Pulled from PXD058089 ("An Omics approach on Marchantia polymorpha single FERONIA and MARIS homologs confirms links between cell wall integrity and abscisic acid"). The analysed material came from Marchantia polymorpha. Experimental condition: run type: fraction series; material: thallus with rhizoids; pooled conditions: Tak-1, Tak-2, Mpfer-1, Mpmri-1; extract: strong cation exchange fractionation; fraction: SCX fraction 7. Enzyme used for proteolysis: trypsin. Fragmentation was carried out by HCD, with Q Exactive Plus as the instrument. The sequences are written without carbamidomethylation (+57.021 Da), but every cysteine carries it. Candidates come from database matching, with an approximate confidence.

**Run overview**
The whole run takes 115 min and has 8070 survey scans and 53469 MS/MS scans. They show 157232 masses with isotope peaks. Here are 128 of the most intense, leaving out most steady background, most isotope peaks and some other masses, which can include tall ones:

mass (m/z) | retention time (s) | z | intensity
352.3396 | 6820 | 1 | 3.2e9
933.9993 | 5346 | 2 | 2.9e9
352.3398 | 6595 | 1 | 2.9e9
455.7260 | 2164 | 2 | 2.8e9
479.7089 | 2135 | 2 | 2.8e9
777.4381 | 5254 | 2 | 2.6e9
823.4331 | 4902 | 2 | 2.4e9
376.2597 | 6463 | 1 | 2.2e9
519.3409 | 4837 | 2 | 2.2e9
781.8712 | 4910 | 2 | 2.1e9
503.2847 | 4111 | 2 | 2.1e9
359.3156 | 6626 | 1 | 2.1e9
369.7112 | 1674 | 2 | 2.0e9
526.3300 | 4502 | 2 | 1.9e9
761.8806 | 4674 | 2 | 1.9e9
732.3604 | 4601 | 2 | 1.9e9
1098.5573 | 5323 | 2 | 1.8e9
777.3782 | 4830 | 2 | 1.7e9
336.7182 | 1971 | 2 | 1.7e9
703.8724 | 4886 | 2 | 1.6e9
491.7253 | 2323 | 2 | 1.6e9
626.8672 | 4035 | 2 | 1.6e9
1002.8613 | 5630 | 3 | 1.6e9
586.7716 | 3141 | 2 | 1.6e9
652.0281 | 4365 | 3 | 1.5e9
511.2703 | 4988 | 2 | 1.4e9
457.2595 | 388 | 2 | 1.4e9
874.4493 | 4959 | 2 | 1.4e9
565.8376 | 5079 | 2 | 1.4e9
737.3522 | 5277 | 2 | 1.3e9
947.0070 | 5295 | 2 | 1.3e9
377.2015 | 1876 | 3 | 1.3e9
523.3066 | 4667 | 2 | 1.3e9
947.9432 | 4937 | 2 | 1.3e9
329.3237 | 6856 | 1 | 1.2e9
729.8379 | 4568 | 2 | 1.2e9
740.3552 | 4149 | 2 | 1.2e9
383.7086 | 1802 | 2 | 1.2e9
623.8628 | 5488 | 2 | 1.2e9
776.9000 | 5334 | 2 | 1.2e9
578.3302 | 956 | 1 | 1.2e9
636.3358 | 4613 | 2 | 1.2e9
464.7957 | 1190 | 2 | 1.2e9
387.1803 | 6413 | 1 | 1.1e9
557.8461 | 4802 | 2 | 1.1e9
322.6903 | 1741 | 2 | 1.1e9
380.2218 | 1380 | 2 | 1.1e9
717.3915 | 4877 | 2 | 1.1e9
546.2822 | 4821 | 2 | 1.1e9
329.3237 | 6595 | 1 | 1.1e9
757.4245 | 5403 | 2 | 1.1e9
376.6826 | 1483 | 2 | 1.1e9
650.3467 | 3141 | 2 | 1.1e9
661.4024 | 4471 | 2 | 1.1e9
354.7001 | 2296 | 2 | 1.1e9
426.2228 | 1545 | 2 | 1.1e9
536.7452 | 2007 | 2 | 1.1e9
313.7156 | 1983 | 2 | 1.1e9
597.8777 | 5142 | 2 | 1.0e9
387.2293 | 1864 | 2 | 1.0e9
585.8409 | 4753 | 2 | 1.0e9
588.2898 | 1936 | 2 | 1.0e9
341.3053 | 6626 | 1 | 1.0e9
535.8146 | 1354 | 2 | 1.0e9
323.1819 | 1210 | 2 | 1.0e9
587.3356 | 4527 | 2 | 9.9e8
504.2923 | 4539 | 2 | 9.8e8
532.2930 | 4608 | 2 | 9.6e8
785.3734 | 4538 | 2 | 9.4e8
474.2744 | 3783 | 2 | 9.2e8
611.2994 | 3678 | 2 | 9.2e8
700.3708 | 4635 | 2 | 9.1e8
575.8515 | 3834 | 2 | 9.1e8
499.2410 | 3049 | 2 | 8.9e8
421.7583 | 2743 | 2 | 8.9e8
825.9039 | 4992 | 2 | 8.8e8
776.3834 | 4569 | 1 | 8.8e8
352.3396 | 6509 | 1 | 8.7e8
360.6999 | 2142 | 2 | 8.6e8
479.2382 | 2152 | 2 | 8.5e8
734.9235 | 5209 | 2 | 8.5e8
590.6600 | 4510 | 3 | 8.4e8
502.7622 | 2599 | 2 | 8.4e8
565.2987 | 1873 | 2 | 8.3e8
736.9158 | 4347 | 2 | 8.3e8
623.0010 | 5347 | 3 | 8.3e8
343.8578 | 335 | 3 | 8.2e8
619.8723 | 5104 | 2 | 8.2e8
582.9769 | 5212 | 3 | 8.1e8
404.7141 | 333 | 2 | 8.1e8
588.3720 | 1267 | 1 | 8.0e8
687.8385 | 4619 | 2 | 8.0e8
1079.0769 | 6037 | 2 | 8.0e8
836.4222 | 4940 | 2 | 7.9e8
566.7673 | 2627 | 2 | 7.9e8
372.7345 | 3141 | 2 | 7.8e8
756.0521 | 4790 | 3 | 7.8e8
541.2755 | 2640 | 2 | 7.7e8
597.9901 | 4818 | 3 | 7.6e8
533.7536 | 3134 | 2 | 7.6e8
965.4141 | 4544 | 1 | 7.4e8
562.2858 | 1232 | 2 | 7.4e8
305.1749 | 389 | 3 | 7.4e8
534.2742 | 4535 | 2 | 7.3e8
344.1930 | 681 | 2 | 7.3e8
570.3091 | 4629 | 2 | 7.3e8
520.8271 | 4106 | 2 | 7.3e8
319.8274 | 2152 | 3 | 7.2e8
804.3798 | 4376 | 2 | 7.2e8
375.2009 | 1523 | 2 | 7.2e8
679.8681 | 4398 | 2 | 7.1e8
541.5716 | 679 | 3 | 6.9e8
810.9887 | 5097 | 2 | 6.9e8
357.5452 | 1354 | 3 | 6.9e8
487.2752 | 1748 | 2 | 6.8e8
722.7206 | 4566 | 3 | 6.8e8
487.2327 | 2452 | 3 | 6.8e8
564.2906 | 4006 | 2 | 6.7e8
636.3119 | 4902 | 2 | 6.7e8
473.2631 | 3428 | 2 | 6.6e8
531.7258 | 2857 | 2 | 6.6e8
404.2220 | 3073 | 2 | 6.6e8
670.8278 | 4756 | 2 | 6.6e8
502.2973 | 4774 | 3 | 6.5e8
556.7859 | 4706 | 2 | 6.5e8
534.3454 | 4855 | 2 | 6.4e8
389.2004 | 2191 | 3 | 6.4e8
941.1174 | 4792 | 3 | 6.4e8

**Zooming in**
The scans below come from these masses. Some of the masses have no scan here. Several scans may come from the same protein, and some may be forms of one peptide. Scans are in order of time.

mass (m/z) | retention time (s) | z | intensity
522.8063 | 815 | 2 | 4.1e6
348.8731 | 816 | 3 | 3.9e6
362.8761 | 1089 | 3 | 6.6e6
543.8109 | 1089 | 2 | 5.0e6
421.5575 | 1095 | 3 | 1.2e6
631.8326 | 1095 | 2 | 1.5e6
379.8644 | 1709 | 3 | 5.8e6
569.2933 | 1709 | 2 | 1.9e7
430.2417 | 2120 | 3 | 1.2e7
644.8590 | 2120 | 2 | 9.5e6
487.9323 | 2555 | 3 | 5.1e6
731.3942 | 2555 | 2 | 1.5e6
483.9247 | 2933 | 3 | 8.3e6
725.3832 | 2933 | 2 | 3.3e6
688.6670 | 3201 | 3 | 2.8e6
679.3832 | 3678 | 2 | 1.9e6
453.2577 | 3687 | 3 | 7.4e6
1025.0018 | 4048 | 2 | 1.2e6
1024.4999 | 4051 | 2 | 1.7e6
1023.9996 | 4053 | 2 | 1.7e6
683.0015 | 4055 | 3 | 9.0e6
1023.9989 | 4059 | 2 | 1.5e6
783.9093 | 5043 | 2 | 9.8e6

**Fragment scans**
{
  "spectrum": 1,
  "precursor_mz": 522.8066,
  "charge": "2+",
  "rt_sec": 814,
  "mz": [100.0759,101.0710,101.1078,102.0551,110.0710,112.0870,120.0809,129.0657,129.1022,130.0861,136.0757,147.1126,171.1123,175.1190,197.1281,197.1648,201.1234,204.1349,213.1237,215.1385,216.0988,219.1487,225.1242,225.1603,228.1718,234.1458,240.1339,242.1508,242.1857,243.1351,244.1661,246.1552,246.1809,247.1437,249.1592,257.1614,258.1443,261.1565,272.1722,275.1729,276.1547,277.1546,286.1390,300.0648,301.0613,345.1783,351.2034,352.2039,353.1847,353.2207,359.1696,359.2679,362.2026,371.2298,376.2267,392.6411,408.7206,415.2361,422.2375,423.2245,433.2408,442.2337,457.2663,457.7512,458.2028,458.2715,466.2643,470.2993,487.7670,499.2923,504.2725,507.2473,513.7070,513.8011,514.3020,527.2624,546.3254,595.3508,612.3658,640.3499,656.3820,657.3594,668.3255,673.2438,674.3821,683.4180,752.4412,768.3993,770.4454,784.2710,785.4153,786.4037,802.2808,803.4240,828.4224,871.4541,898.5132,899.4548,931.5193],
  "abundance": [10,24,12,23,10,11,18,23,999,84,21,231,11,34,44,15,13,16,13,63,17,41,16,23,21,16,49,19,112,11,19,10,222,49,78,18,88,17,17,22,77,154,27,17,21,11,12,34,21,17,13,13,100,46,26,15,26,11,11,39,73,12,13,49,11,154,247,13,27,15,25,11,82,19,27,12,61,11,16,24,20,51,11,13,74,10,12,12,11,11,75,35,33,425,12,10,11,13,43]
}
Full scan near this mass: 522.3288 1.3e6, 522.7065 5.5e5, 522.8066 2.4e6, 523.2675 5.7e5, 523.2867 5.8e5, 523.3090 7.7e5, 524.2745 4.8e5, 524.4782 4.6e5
Leading candidate: LKEQLASQK
Certainty: secure, 99%
Source protein: Uncharacterized protein (Mp_1g19980, A0AAF6AS39)
Peak labels: 101.0710 = imm. Q, 101.1078 = imm. K, 102.0551 = imm. E, 129.1022 = y1-H2O+, 130.0861 = y1-NH3+, 147.1126 = y1+, 216.0988 = int(SQ), 225.1603 = b2-NH3+, 242.1508 = int(QL), 242.1857 = b2+, 257.1614 = y2-H2O+, 258.1443 = y2-NH3+, 275.1729 = y2+, 345.1783 = y3-NH3+, 353.2207 = b3-H2O+, 362.2026 = y3+, 371.2298 = b3+, 415.2361 = y4-H2O+, 433.2408 = y4+, 457.2663 = y8-H2O++, 457.7512 = y8-NH3++, 466.2643 = y8++, 499.2923 = b4+, 513.8011 = p-H2O++, 514.3020 = p-NH3++, 546.3254 = y5+, 595.3508 = b5-NH3+, 612.3658 = b5+, 656.3820 = y6-H2O+, 657.3594 = y6-NH3+, 674.3821 = y6+, 683.4180 = b6+, 752.4412 = b7-H2O+, 770.4454 = b7+, 785.4153 = y7-H2O+, 786.4037 = y7-NH3+, 803.4240 = y7+, 898.5132 = b8+, 931.5193 = y8+

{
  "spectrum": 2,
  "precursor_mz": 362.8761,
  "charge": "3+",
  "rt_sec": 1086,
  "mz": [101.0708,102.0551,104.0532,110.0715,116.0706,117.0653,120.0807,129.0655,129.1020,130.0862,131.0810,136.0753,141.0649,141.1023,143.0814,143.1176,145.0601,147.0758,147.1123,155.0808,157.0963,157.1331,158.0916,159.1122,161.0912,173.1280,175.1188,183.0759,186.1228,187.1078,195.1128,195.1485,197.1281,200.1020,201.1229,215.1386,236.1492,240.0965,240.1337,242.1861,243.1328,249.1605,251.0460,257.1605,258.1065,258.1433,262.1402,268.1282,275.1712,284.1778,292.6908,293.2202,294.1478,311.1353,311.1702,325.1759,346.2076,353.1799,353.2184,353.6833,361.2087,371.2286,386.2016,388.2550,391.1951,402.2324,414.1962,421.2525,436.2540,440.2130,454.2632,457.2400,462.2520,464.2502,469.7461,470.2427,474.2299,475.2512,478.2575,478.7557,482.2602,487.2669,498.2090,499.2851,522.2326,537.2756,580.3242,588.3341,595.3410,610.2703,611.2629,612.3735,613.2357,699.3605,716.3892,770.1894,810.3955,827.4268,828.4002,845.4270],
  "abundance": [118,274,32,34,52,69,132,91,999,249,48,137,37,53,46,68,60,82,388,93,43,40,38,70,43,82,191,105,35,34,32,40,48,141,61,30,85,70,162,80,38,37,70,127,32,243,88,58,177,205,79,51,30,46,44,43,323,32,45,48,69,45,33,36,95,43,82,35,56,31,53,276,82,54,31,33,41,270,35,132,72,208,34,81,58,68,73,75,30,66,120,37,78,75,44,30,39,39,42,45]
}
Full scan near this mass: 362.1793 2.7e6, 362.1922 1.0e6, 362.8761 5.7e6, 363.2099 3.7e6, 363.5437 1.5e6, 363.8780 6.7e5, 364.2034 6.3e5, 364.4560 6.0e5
Leading candidate: LKEQLEAQK
Certainty: secure, 99%
Source protein: Uncharacterized protein (Mp_1g19980, A0AAF6AS39)
Peak labels: 101.0708 = imm. Q, 102.0551 = imm. E, 129.1020 = y1-H2O+, 130.0862 = y1-NH3+, 147.1123 = y1+, 242.1861 = b2+, 257.1605 = y2-H2O+, 258.1433 = y2-NH3+, 275.1712 = y2+, 346.2076 = y3+, 353.2184 = b3-H2O+, 371.2286 = b3+, 386.2016 = int(KEQ), 457.2400 = y4-H2O+, 475.2512 = y4+, 478.2575 = y8-H2O++, 478.7557 = y8-NH3++, 482.2602 = b4-NH3+, 487.2669 = y8++, 499.2851 = b4+, 588.3341 = y5+, 595.3410 = b5-NH3+, 612.3735 = b5+, 699.3605 = y6-NH3+, 716.3892 = y6+, 827.4268 = y7-H2O+, 828.4002 = y7-NH3+, 845.4270 = y7+

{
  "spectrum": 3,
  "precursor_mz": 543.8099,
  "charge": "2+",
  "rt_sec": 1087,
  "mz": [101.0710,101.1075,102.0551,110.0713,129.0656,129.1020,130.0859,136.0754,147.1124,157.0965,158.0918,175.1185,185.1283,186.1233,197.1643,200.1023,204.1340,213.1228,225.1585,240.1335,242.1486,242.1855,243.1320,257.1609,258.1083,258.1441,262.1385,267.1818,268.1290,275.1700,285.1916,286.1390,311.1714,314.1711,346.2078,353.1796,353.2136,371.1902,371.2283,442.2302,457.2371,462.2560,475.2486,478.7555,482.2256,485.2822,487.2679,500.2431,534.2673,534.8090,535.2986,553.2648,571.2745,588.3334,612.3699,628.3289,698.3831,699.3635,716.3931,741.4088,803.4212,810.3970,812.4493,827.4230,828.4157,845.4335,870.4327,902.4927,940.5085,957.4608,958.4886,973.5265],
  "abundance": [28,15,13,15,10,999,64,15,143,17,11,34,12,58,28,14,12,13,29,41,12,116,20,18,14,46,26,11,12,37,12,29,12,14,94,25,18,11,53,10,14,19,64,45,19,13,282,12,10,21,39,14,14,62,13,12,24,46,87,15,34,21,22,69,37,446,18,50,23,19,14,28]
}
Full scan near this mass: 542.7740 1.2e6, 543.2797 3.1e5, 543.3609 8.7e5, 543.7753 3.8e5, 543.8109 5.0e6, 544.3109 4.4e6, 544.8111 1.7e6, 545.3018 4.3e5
Same neutral mass as scan 2, at another charge and at about the same time. Recurring here: scan 2's y1+, y2+, y3+, y4+, y5+, y6+, y7+ and y8++.
Leading candidate: LKEQLEAQK
Certainty: secure, 99%
Source protein: Uncharacterized protein (Mp_1g19980, A0AAF6AS39)
Peak labels: 101.0710 = imm. Q, 101.1075 = imm. K, 102.0551 = imm. E, 129.1020 = y1-H2O+, 130.0859 = y1-NH3+, 147.1124 = y1+, 200.1023 = int(AQ), 225.1585 = b2-NH3+, 242.1486 = int(QL), 242.1855 = b2+, 243.1320 = int(LE), 257.1609 = y2-H2O+, 258.1083 = int(EQ), 258.1441 = y2-NH3+, 275.1700 = y2+, 314.1711 = int(LEA), 346.2078 = y3+, 353.1796 = int(EQL-H2O), 353.2136 = b3-H2O+, 371.1902 = int(EQL), 371.2283 = b3+, 442.2302 = int(QLEA), 457.2371 = y4-H2O+, 475.2486 = y4+, 478.7555 = y8-NH3++, 487.2679 = y8++, 534.8090 = p-H2O++, 535.2986 = p-NH3++, 588.3334 = y5+, 612.3699 = b5+, 698.3831 = y6-H2O+, 699.3635 = y6-NH3+, 716.3931 = y6+, 741.4088 = b6+, 812.4493 = b7+, 827.4230 = y7-H2O+, 845.4335 = y7+, 940.5085 = b8+, 973.5265 = y8+
Likely interfering peptide: GKVNNITVDK [z=2] - 186.1233 = b2+, 262.1385 = y2+, 285.1916 = b3+, 462.2560 = y4+, 803.4212 = y7+, 902.4927 = y8+

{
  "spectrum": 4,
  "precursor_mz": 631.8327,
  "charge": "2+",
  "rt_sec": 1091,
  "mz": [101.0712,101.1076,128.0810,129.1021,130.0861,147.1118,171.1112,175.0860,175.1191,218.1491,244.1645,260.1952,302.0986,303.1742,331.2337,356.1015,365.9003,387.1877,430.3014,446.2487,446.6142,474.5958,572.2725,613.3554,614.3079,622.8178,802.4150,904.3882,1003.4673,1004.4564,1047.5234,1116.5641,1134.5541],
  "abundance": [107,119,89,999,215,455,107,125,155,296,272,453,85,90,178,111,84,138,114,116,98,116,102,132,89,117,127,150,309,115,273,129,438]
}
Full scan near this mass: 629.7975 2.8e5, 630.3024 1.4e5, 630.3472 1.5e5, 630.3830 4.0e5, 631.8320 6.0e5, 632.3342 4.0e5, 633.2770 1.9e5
Leading candidate: KSSSANEEAVLK
Certainty: secure, 99%
Source protein: Uncharacterized protein (Mp_1g19980, A0AAF6AS39)
Peak labels: 101.1076 = a1+, 129.1021 = y1-H2O+, 130.0861 = y1-NH3+, 147.1118 = y1+, 171.1112 = int(AV), 260.1952 = y2+, 430.3014 = y4+, 622.8178 = p-H2O++, 802.4150 = y7+, 904.3882 = b9+, 1003.4673 = b10+, 1047.5234 = y10+, 1116.5641 = b11+, 1134.5541 = y11+

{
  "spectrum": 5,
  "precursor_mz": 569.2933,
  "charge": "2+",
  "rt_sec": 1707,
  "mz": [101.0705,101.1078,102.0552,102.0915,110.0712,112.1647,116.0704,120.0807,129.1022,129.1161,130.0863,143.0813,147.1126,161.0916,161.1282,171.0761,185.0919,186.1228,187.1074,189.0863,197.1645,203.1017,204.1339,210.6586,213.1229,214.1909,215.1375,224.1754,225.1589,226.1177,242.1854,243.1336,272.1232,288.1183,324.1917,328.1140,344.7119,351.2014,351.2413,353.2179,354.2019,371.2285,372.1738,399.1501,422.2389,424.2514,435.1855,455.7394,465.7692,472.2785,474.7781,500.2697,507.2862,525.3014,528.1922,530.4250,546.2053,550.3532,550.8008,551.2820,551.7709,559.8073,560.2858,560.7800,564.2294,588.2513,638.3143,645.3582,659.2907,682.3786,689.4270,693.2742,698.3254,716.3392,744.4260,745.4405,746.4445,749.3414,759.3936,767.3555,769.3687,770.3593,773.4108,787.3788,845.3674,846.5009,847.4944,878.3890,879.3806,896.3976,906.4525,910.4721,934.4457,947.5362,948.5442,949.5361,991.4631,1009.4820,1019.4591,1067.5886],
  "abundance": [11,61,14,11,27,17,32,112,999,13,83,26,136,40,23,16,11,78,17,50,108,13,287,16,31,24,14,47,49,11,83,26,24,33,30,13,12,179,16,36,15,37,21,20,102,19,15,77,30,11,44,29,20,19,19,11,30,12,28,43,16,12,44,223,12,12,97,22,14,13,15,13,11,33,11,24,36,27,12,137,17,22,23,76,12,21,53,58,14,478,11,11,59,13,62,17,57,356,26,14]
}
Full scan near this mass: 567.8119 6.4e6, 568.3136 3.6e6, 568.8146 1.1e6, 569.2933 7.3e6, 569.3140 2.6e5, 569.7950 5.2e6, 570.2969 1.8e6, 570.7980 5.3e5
Leading candidate: KLEESEAFGK
Certainty: secure, 99%
Source protein: Uncharacterized protein (Mp_1g19980, A0AAF6AS39)
Peak labels: 101.1078 = a1+, 102.0552 = imm. E, 120.0807 = imm. F, 129.1022 = y1-H2O+, 130.0863 = y1-NH3+, 147.1126 = y1+, 186.1228 = y2-H2O+, 187.1074 = y2-NH3+, 204.1339 = y2+, 214.1909 = a2+, 215.1375 = int(LE-CO), 224.1754 = b2-H2O+, 225.1589 = b2-NH3+, 242.1854 = b2+, 243.1336 = int(LE), 288.1183 = int(SEA), 351.2014 = y3+, 353.2179 = b3-H2O+, 354.2019 = b3-NH3+, 371.2285 = b3+, 372.1738 = int(LEE), 422.2389 = y4+, 435.1855 = int(SEAF), 472.2785 = a4+, 500.2697 = b4+, 551.2820 = y5+, 560.2858 = p-H2O++, 560.7800 = p-NH3++, 638.3143 = y6+, 716.3392 = b6+, 749.3414 = y7-H2O+, 767.3555 = y7+, 769.3687 = b7-H2O+, 770.3593 = b7-NH3+, 787.3788 = b7+, 878.3890 = y8-H2O+, 896.3976 = y8+, 906.4525 = a8+, 934.4457 = b8+, 991.4631 = b9+, 1009.4820 = y9+

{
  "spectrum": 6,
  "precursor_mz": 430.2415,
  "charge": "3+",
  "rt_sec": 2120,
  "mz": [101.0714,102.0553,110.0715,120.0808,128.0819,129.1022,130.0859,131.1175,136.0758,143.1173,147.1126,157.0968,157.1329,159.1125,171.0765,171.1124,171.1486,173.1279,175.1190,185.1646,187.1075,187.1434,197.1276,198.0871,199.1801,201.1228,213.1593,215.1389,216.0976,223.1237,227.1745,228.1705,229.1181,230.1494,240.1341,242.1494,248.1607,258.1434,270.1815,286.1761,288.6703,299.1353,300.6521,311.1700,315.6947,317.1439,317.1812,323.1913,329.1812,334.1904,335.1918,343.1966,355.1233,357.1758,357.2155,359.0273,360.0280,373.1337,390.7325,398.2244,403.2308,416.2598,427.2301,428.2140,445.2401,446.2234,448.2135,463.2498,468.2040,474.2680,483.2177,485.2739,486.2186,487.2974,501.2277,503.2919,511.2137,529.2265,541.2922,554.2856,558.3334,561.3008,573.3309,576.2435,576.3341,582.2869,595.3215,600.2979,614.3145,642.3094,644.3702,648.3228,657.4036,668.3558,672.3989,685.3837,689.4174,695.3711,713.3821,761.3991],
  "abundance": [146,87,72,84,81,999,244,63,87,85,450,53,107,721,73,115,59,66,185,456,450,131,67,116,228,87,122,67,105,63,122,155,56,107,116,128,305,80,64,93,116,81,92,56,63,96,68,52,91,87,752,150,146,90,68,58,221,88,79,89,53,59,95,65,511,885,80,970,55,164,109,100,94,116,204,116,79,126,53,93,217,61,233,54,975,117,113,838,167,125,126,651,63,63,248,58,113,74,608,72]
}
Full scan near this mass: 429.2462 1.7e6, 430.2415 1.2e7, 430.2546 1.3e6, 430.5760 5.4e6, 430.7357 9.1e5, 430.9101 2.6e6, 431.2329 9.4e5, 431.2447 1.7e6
Leading candidate: VKEAGDLLQSTK
Certainty: secure, 99%
Source protein: Uncharacterized protein (Mp_1g19980, A0AAF6AS39)
Peak labels: 101.0714 = imm. Q, 102.0553 = imm. E, 129.1022 = y1-H2O+, 130.0859 = y1-NH3+, 147.1126 = y1+, 198.0871 = int(QS-H2O), 199.1801 = int(LL-CO), 201.1228 = int(DL-CO), 216.0976 = int(QS), 223.1237 = y4-H2O++, 227.1745 = int(LL), 228.1705 = b2+, 229.1181 = int(DL), 230.1494 = y2-H2O+, 240.1341 = int(KE-H2O), 242.1494 = int(LQ), 248.1607 = y2+, 258.1434 = int(KE), 288.6703 = y5++, 299.1353 = int(QST-H2O), 300.6521 = b6++, 311.1700 = int(KEA-H2O), 317.1439 = int(QST), 317.1812 = y3-H2O+, 329.1812 = int(KEA), 335.1918 = y3+, 357.1758 = int(AGDL), 357.2155 = b3+, 373.1337 = int(EAGD), 445.2401 = y4-H2O+, 446.2234 = y4-NH3+, 463.2498 = y4+, 485.2739 = b5+, 576.3341 = y5+, 582.2869 = b6-H2O+, 595.3215 = y11++, 600.2979 = b6+, 685.3837 = a7+, 689.4174 = y6+, 695.3711 = b7-H2O+, 713.3821 = b7+

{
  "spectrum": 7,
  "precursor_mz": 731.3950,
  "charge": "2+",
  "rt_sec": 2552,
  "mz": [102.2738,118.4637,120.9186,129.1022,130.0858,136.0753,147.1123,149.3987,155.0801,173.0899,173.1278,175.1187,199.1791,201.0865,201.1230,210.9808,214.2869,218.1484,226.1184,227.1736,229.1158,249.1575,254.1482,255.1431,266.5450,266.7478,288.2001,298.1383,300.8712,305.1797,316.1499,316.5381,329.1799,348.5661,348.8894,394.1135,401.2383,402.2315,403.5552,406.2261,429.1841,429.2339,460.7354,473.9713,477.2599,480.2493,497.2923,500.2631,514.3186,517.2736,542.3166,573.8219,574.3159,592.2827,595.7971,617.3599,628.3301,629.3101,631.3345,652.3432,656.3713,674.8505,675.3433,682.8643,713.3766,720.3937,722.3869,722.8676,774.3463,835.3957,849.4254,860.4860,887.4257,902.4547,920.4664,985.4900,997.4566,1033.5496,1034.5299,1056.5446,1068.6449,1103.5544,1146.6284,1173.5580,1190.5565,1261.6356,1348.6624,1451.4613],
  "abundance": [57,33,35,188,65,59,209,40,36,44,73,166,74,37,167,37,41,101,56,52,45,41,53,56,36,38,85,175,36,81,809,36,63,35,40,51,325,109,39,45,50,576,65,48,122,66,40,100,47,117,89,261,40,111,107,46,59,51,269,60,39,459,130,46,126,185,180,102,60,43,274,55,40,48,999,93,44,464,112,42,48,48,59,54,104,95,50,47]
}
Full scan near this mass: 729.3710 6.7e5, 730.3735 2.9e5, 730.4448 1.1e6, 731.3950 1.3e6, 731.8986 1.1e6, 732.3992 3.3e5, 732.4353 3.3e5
Leading candidate: ISDLIAEKDATSAK
Certainty: secure, 99%
Source protein: Uncharacterized protein (Mp_1g19980, A0AAF6AS39)
Peak labels: 129.1022 = y1-H2O+, 130.0858 = y1-NH3+, 147.1123 = y1+, 155.0801 = int(AT-H2O), 173.0899 = int(AT), 173.1278 = a2+, 199.1791 = int(LI-CO), 201.0865 = int(AE), 201.1230 = b2+, 218.1484 = y2+, 227.1736 = int(LI), 229.1158 = int(DL), 298.1383 = b3-H2O+, 305.1797 = y3+, 316.1499 = b3+, 329.1799 = int(AEK), 401.2383 = a4+, 406.2261 = y4+, 429.2339 = b4+, 460.7354 = y9++, 477.2599 = y5+, 514.3186 = a5+, 517.2736 = y10++, 542.3166 = b5+, 573.8219 = y11++, 592.2827 = y6+, 631.3345 = y12++, 674.8505 = y13++, 720.3937 = y7+, 722.3869 = p-H2O++, 722.8676 = p-NH3++, 849.4254 = y8+, 902.4547 = y9-H2O+, 920.4664 = y9+, 1033.5496 = y10+, 1056.5446 = b10+, 1146.6284 = y11+

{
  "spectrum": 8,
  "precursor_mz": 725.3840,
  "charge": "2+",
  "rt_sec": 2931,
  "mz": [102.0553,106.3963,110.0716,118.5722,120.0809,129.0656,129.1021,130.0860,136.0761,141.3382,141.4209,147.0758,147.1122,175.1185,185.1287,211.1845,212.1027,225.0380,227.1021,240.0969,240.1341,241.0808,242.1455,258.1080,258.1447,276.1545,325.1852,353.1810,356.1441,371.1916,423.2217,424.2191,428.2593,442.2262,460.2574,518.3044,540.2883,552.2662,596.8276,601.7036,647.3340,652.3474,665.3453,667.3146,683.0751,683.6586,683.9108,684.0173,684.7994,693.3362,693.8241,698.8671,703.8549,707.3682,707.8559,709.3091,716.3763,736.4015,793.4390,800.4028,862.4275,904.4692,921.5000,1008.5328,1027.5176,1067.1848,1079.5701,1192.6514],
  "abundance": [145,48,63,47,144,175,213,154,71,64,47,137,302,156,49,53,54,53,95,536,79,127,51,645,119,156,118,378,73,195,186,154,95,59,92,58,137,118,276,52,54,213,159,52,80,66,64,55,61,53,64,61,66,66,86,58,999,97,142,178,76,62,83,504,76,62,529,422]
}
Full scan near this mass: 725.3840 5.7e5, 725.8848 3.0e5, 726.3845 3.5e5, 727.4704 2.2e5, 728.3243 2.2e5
Leading candidate: EQLASQKLEFEK
Certainty: secure, 99%
Source protein: Uncharacterized protein (Mp_1g19980, A0AAF6AS39)
Peak labels: 102.0553 = a1+, 120.0809 = imm. F, 129.1021 = y1-H2O+, 130.0860 = y1-NH3+, 147.1122 = y1+, 185.1287 = int(LA), 240.0969 = b2-H2O+, 241.0808 = b2-NH3+, 258.1080 = b2+, 258.1447 = y2-H2O+, 276.1545 = y2+, 353.1810 = b3-H2O+, 371.1916 = b3+, 423.2217 = y3+, 424.2191 = b4-H2O+, 442.2262 = b4+, 540.2883 = y9++, 552.2662 = y4+, 596.8276 = y10++, 647.3340 = y5-H2O+, 652.3474 = y11-NH3++, 665.3453 = y5+, 716.3763 = p-H2O++, 793.4390 = y6+, 904.4692 = y7-NH3+, 921.5000 = y7+, 1008.5328 = y8+, 1079.5701 = y9+, 1192.6514 = y10+

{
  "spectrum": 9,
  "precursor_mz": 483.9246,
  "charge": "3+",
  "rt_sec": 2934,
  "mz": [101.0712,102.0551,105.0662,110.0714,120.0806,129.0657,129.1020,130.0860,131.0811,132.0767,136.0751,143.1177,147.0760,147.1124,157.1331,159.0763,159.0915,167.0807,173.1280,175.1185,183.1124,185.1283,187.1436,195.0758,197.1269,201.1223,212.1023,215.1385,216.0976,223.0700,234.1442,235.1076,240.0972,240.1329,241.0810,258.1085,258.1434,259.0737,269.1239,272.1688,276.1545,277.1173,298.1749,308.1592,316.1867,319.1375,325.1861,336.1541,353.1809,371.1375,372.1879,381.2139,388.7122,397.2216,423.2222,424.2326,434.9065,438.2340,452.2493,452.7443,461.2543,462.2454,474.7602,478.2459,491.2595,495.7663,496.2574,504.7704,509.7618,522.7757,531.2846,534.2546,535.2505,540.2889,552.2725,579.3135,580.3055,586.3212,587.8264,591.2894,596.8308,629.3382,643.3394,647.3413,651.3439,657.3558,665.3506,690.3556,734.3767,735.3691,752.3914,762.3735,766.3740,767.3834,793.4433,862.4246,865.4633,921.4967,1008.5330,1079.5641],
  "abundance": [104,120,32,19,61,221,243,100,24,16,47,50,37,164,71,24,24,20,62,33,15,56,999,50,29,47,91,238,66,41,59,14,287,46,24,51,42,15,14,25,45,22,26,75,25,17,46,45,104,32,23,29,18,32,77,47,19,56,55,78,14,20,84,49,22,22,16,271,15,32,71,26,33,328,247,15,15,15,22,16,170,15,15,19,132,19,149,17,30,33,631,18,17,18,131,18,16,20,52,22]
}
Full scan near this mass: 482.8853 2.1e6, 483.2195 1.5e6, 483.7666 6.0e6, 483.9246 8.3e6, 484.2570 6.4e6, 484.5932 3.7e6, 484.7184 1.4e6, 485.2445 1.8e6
The same neutral mass as scan 8, in a different charge state and at about the same time. Shared peaks include scan 8's y3+, y5+, y6+, y7+, y8+, y9+, y9++ and y10++.
Leading candidate: EQLASQKLEFEK
Certainty: secure, 99%
Source protein: Uncharacterized protein (Mp_1g19980, A0AAF6AS39)
Peak labels: 101.0712 = imm. Q, 102.0551 = a1+, 120.0806 = imm. F, 129.1020 = y1-H2O+, 130.0860 = y1-NH3+, 147.1124 = y1+, 240.0972 = b2-H2O+, 241.0810 = b2-NH3+, 258.1085 = b2+, 258.1434 = y2-H2O+, 276.1545 = y2+, 353.1809 = b3-H2O+, 388.7122 = y6-NH3++, 397.2216 = y6++, 423.2222 = y3+, 452.2493 = y7-H2O++, 452.7443 = y7-NH3++, 461.2543 = y7++, 478.2459 = p-NH3+++, 495.7663 = y8-H2O++, 496.2574 = y8-NH3++, 504.7704 = y8++, 531.2846 = y9-H2O++, 534.2546 = y4-H2O+, 540.2889 = y9++, 587.8264 = y10-H2O++, 596.8308 = y10++, 647.3413 = y5-H2O+, 665.3506 = y5+, 793.4433 = y6+, 921.4967 = y7+, 1008.5330 = y8+, 1079.5641 = y9+

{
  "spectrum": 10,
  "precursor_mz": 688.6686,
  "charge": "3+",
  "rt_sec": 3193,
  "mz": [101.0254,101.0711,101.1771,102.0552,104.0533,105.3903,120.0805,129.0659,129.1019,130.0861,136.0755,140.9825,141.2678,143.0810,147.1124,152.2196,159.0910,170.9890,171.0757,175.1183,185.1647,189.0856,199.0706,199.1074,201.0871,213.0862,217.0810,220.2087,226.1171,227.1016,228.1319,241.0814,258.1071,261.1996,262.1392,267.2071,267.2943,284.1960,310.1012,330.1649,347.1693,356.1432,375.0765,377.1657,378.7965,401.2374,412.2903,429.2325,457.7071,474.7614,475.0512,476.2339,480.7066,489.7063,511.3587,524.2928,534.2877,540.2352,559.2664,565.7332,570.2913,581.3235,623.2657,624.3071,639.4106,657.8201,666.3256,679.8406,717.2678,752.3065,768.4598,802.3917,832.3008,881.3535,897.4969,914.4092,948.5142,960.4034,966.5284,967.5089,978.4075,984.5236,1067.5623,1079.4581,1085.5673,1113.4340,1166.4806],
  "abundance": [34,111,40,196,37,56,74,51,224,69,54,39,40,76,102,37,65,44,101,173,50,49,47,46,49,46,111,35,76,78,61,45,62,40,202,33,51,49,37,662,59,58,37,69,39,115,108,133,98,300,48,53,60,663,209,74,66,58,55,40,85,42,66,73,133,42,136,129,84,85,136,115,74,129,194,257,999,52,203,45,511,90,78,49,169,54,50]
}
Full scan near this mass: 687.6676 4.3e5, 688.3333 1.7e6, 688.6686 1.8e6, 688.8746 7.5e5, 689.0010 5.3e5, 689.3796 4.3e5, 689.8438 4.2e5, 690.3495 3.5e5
Leading candidate: KGLLVQEESTPEEM[+15.9949]VDDK selected as M+1
Certainty: secure, 99%
Source protein: Uncharacterized protein (Mp_1g19980, A0AAF6AS39)
Peak labels: 101.0711 = imm. Q, 102.0552 = imm. E, 104.0533 = imm. M, 129.1019 = y1-H2O+, 130.0861 = y1-NH3+, 147.1124 = y1+, 189.0856 = y3++, 262.1392 = y2+, 284.1960 = int(GLL), 356.1432 = int(PEE), 377.1657 = y3+, 412.2903 = b4+, 457.7071 = y8-CH4SO++, 476.2339 = y4+, 480.7066 = y8-H2O++, 489.7063 = y8++, 511.3587 = b5+, 534.2877 = b10-H2O++, 540.2352 = y9++, 559.2664 = y5-CH4SO+, 623.2657 = y5+, 639.4106 = b6+, 752.3065 = y6+, 768.4598 = b7+, 881.3535 = y7+, 897.4969 = b8+, 914.4092 = y8-CH4SO+, 960.4034 = y8-H2O+, 966.5284 = b9-H2O+, 967.5089 = b9-NH3+, 978.4075 = y8+, 984.5236 = b9+, 1067.5623 = b10-H2O+, 1079.4581 = y9+, 1085.5673 = b10+, 1166.4806 = y10+

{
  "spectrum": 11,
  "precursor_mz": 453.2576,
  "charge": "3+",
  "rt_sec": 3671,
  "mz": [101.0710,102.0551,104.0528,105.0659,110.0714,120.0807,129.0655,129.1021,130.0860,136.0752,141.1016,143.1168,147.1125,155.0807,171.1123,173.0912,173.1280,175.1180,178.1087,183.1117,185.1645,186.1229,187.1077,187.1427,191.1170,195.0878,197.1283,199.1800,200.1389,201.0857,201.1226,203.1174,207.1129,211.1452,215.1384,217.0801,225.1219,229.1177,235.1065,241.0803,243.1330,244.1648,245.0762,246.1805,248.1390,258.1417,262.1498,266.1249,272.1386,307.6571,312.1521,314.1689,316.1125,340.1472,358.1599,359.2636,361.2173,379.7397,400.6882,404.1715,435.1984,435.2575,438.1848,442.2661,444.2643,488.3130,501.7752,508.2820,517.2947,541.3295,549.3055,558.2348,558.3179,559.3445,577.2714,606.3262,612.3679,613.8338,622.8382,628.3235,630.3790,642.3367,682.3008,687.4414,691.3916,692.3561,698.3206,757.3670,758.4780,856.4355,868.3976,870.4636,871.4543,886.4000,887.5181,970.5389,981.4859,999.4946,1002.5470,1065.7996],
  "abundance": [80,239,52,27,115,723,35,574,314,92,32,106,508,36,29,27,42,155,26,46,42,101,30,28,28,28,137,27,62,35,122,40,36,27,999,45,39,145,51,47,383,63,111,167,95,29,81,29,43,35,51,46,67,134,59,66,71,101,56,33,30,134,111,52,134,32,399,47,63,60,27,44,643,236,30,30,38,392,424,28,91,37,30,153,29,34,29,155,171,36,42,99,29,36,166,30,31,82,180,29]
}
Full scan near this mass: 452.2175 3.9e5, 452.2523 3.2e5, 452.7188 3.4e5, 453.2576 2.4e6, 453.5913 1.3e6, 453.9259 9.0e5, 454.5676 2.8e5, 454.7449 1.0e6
Leading candidate: LELDEAKAEIVK
Certainty: secure, 99%
Source protein: Uncharacterized protein (Mp_1g19980, A0AAF6AS39)
Peak labels: 102.0551 = imm. E, 129.1021 = y1-H2O+, 130.0860 = y1-NH3+, 147.1125 = y1+, 173.0912 = int(EA-CO), 200.1389 = int(AK), 201.0857 = int(EA), 201.1226 = int(LD-CO), 215.1384 = a2+, 217.0801 = int(DE-CO), 225.1219 = b2-H2O+, 229.1177 = int(LD), 243.1330 = b2+, 245.0762 = int(DE), 246.1805 = y2+, 314.1689 = int(AEI), 316.1125 = int(DEA), 340.1472 = int(ELD-H2O), 358.1599 = int(ELD), 359.2636 = y3+, 379.7397 = y7++, 435.2575 = y8-H2O++, 442.2661 = int(KAEI), 444.2643 = y8++, 488.3130 = y4+, 501.7752 = y9++, 541.3295 = y5-H2O+, 549.3055 = y10-H2O++, 558.3179 = y10++, 559.3445 = y5+, 606.3262 = b11++, 613.8338 = y11-H2O++, 622.8382 = y11++, 687.4414 = y6+, 758.4780 = y7+, 870.4636 = b8+, 887.5181 = y8+, 981.4859 = b9-H2O+, 999.4946 = b9+, 1002.5470 = y9+

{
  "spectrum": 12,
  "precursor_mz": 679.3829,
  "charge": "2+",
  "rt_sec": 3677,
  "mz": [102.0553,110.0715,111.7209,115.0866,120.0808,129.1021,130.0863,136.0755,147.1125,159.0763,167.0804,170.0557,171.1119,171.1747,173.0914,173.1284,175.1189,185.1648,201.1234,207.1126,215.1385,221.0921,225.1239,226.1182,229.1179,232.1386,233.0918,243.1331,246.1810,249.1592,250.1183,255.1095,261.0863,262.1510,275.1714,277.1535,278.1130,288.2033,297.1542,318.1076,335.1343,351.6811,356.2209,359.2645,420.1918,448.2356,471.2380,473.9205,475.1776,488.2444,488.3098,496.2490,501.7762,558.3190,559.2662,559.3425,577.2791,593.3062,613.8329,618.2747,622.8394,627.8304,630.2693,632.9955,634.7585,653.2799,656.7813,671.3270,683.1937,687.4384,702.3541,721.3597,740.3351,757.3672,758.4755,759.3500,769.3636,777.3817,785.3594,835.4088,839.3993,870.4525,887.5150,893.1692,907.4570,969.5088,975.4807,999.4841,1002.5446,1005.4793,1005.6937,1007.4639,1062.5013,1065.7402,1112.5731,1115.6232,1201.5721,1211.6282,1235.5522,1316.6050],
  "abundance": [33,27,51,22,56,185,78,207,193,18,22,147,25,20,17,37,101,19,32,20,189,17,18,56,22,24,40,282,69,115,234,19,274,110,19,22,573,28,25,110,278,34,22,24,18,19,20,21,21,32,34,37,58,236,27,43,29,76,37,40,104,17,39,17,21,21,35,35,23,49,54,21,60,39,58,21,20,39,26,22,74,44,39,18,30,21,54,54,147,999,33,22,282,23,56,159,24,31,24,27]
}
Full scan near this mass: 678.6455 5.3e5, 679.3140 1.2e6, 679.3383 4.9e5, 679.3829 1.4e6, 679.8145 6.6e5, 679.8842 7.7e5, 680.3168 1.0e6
The same neutral mass as scan 11, in a different charge state and at about the same time. The peaks in common include that scan's y5+, y6+, y7+, y8+, y9+, y9++, y10++ and y11++.
Leading candidate: LELDEAKAEIVK
Certainty: secure, 99%
Source protein: Uncharacterized protein (Mp_1g19980, A0AAF6AS39)
Peak labels: 102.0553 = imm. E, 129.1021 = y1-H2O+, 130.0863 = y1-NH3+, 147.1125 = y1+, 215.1385 = a2+, 225.1239 = b2-H2O+, 243.1331 = b2+, 246.1810 = y2+, 356.2209 = b3+, 359.2645 = y3+, 471.2380 = b4+, 488.3098 = y4+, 501.7762 = y9++, 558.3190 = y10++, 559.3425 = y5+, 613.8329 = y11-H2O++, 622.8394 = y11++, 671.3270 = b6+, 687.4384 = y6+, 758.4755 = y7+, 870.4525 = b8+, 887.5150 = y8+, 999.4841 = b9+, 1002.5446 = y9+, 1112.5731 = b10+, 1115.6232 = y10+

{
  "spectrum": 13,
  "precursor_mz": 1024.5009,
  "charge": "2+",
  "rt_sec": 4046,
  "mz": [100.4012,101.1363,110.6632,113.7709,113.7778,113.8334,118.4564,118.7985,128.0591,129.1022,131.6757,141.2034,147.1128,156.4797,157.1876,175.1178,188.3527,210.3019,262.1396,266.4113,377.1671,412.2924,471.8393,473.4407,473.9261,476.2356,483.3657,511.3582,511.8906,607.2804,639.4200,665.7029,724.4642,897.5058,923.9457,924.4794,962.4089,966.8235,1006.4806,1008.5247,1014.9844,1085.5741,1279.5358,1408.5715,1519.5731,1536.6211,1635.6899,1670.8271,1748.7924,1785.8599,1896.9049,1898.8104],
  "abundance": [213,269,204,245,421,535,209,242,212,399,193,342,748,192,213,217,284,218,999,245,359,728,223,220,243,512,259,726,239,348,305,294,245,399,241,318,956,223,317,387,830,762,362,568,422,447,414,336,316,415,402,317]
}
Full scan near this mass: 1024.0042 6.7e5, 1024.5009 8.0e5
Leading candidate: KGLLVQEESTPEEMVDDK selected as M+1
Certainty: secure, 99%
Source protein: Uncharacterized protein (Mp_1g19980, A0AAF6AS39)
Peak labels: 129.1022 = y1-H2O+, 147.1128 = y1+, 262.1396 = y2+, 377.1671 = y3+, 412.2924 = b4+, 476.2356 = y4+, 483.3657 = a5+, 511.3582 = b5+, 607.2804 = y5+, 639.4200 = b6+, 897.5058 = b8+, 962.4089 = y8+, 1014.9844 = p-H2O++, 1085.5741 = b10+, 1279.5358 = y11+, 1408.5715 = y12+, 1536.6211 = y13+, 1635.6899 = y14+, 1670.8271 = b15+, 1748.7924 = y15+, 1785.8599 = b16+

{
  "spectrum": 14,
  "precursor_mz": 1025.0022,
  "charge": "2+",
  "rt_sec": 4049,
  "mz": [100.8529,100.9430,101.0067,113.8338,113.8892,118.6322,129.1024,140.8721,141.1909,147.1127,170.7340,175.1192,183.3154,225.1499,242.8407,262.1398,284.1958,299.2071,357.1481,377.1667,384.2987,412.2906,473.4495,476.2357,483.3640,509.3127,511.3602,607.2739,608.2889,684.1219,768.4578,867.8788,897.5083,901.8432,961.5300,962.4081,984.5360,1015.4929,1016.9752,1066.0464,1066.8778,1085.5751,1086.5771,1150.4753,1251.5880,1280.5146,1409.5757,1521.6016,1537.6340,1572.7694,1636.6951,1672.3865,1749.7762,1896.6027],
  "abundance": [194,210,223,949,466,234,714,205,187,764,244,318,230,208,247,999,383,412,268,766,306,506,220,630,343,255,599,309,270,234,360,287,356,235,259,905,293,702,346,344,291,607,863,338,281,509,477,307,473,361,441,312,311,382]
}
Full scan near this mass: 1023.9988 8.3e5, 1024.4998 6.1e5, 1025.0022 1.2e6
Leading candidate: KGLLVQEESTPEEMVDDK selected as M+2
Certainty: secure, 99%
Source protein: Uncharacterized protein (Mp_1g19980, A0AAF6AS39)
Peak labels: 129.1024 = y1-H2O+, 147.1127 = y1+, 262.1398 = y2+, 284.1958 = int(GLL), 299.2071 = b3+, 377.1667 = y3+, 384.2987 = a4+, 412.2906 = b4+, 476.2357 = y4+, 483.3640 = a5+, 511.3602 = b5+, 607.2739 = y5+, 768.4578 = b7+, 897.5083 = b8+, 962.4081 = y8+, 984.5360 = b9+, 1015.4929 = p-NH3++, 1085.5751 = b10+, 1086.5771 = b10+ isotope

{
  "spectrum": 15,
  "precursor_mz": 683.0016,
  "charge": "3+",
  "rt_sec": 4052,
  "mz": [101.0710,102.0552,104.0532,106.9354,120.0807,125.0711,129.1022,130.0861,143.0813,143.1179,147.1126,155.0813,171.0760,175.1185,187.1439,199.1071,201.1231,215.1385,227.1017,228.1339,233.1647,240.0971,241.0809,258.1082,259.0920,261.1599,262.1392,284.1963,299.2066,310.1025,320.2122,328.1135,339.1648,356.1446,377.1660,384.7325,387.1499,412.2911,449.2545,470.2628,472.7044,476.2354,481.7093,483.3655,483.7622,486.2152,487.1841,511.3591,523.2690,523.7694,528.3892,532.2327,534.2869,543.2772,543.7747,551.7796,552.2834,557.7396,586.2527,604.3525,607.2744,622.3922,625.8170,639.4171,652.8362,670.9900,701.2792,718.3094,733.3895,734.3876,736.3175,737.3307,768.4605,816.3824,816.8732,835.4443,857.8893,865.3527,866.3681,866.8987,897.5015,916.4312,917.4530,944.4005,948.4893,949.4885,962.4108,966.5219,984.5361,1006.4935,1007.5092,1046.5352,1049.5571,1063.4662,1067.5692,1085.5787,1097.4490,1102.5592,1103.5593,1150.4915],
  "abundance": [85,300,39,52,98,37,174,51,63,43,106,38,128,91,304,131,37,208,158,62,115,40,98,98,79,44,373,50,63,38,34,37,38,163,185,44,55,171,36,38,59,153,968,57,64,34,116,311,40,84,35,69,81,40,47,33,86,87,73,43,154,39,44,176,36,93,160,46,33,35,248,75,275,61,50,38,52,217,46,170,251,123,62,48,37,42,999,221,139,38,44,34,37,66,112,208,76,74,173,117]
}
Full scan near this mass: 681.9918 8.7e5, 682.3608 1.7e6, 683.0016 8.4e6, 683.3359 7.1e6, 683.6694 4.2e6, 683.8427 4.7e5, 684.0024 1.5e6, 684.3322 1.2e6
Leading candidate: KGLLVQEESTPEEMVDDK
Certainty: secure, 99%
Source protein: Uncharacterized protein (Mp_1g19980, A0AAF6AS39)
Peak labels: 101.0710 = imm. Q, 102.0552 = imm. E, 104.0532 = imm. M, 129.1022 = y1-H2O+, 130.0861 = y1-NH3+, 147.1126 = y1+, 199.1071 = int(TP), 227.1017 = int(PE), 228.1339 = int(VQ), 240.0971 = int(QE-H2O), 241.0809 = int(EE-H2O), 258.1082 = int(QE), 259.0920 = int(EE), 262.1392 = y2+, 284.1963 = int(GLL), 299.2066 = b3+, 320.2122 = b6++, 356.1446 = int(PEE), 377.1660 = y3+, 384.7325 = b7++, 387.1499 = int(QEE), 412.2911 = b4+, 449.2545 = b8++, 470.2628 = int(LVQE), 472.7044 = y8-H2O++, 476.2354 = y4+, 481.7093 = y8++, 483.3655 = a5+, 483.7622 = b9-H2O++, 486.2152 = int(VQEE), 487.1841 = int(PEEM), 511.3591 = b5+, 532.2327 = y9++, 534.2869 = b10-H2O++, 586.2527 = int(PEEMV), 607.2744 = y5+, 622.3922 = b6-NH3+, 639.4171 = b6+, 701.2792 = int(PEEMVD), 718.3094 = y6-H2O+, 736.3175 = y6+, 768.4605 = b7+, 865.3527 = y7+, 897.5015 = b8+, 944.4005 = y8-H2O+, 962.4108 = y8+, 966.5219 = b9-H2O+, 984.5361 = b9+, 1063.4662 = y9+, 1067.5692 = b10-H2O+, 1085.5787 = b10+, 1150.4915 = y10+

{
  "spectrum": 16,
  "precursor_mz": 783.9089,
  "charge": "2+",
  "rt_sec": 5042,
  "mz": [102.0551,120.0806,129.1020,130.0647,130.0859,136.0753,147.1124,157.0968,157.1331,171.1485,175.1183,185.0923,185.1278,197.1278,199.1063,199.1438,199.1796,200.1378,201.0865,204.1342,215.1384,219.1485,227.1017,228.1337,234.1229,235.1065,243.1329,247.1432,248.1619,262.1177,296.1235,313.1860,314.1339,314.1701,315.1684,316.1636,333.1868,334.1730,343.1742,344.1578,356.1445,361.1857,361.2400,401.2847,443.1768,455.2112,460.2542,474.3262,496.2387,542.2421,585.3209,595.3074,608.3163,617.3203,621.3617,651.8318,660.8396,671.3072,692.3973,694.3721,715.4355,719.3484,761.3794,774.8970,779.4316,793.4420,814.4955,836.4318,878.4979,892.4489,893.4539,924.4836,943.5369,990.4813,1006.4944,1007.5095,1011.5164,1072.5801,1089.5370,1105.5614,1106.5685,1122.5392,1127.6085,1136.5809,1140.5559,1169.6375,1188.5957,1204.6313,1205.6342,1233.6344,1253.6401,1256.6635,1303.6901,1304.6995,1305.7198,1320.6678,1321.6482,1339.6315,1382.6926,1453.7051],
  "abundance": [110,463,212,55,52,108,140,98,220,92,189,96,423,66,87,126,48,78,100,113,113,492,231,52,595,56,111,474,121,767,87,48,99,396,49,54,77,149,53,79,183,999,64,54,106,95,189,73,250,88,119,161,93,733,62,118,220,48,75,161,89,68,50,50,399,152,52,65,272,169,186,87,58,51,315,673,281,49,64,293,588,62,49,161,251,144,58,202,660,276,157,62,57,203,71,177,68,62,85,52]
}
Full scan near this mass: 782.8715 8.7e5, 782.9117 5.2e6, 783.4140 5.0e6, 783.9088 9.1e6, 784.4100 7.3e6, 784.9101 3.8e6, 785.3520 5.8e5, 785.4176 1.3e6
Leading candidate: IAELESMVVVYEGK
Certainty: secure, 99%
Source protein: Uncharacterized protein (Mp_1g19980, A0AAF6AS39)
Peak labels: 102.0551 = imm. E, 129.1020 = y1-H2O+, 130.0859 = y1-NH3+, 136.0753 = imm. Y, 147.1124 = y1+, 157.1331 = a2+, 185.1278 = b2+, 204.1342 = y2+, 314.1701 = b3+, 315.1684 = y3-H2O+, 496.2387 = y4+, 595.3074 = y5+, 694.3721 = y6+, 774.8970 = p-H2O++, 793.4420 = y7+, 924.4836 = y8+, 1011.5164 = y9+, 1122.5392 = y10-H2O+, 1140.5559 = y10+, 1253.6401 = y11+, 1382.6926 = y12+

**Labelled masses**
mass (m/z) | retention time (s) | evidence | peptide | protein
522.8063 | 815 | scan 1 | LKEQLASQK | Uncharacterized protein (A0AAF6AS39)
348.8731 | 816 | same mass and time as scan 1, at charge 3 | LKEQLASQK | Uncharacterized protein (A0AAF6AS39)
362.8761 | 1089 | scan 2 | LKEQLEAQK | Uncharacterized protein (A0AAF6AS39)
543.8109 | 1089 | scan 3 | LKEQLEAQK | Uncharacterized protein (A0AAF6AS39)
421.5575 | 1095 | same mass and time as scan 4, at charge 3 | KSSSANEEAVLK | Uncharacterized protein (A0AAF6AS39)
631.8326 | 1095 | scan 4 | KSSSANEEAVLK | Uncharacterized protein (A0AAF6AS39)
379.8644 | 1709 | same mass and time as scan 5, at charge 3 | KLEESEAFGK | Uncharacterized protein (A0AAF6AS39)
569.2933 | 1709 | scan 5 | KLEESEAFGK | Uncharacterized protein (A0AAF6AS39)
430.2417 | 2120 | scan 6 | VKEAGDLLQSTK | Uncharacterized protein (A0AAF6AS39)
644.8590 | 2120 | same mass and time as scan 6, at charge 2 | VKEAGDLLQSTK | Uncharacterized protein (A0AAF6AS39)
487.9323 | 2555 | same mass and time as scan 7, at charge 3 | ISDLIAEKDATSAK | Uncharacterized protein (A0AAF6AS39)
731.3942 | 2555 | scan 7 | ISDLIAEKDATSAK | Uncharacterized protein (A0AAF6AS39)
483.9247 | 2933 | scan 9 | EQLASQKLEFEK | Uncharacterized protein (A0AAF6AS39)
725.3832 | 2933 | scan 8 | EQLASQKLEFEK | Uncharacterized protein (A0AAF6AS39)
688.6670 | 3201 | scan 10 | KGLLVQEESTPEEM[+15.9949]VDDK selected as M+1 | Uncharacterized protein (A0AAF6AS39)
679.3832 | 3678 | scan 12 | LELDEAKAEIVK | Uncharacterized protein (A0AAF6AS39)
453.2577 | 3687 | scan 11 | LELDEAKAEIVK | Uncharacterized protein (A0AAF6AS39)
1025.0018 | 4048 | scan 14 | KGLLVQEESTPEEMVDDK selected as M+2 | Uncharacterized protein (A0AAF6AS39)
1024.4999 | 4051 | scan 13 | KGLLVQEESTPEEMVDDK selected as M+1 | Uncharacterized protein (A0AAF6AS39)
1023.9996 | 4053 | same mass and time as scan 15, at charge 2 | KGLLVQEESTPEEMVDDK | Uncharacterized protein (A0AAF6AS39)
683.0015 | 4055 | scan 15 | KGLLVQEESTPEEMVDDK | Uncharacterized protein (A0AAF6AS39)
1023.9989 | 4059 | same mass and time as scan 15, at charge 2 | KGLLVQEESTPEEMVDDK | Uncharacterized protein (A0AAF6AS39)
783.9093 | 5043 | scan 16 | IAELESMVVVYEGK | Uncharacterized protein (A0AAF6AS39)

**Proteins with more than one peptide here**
- Scans 1, 2, 3, 4, 5, 6, 7, 8, 9, 10, 11, 12, 13, 14, 15 and 16: 10 peptides of Uncharacterized protein (Mp_1g19980, A0AAF6AS39). These scans cover residues 601-638, 782-791, 843-856, 969-989, 1010-1023 and 1057-1074 of its 1114 residues.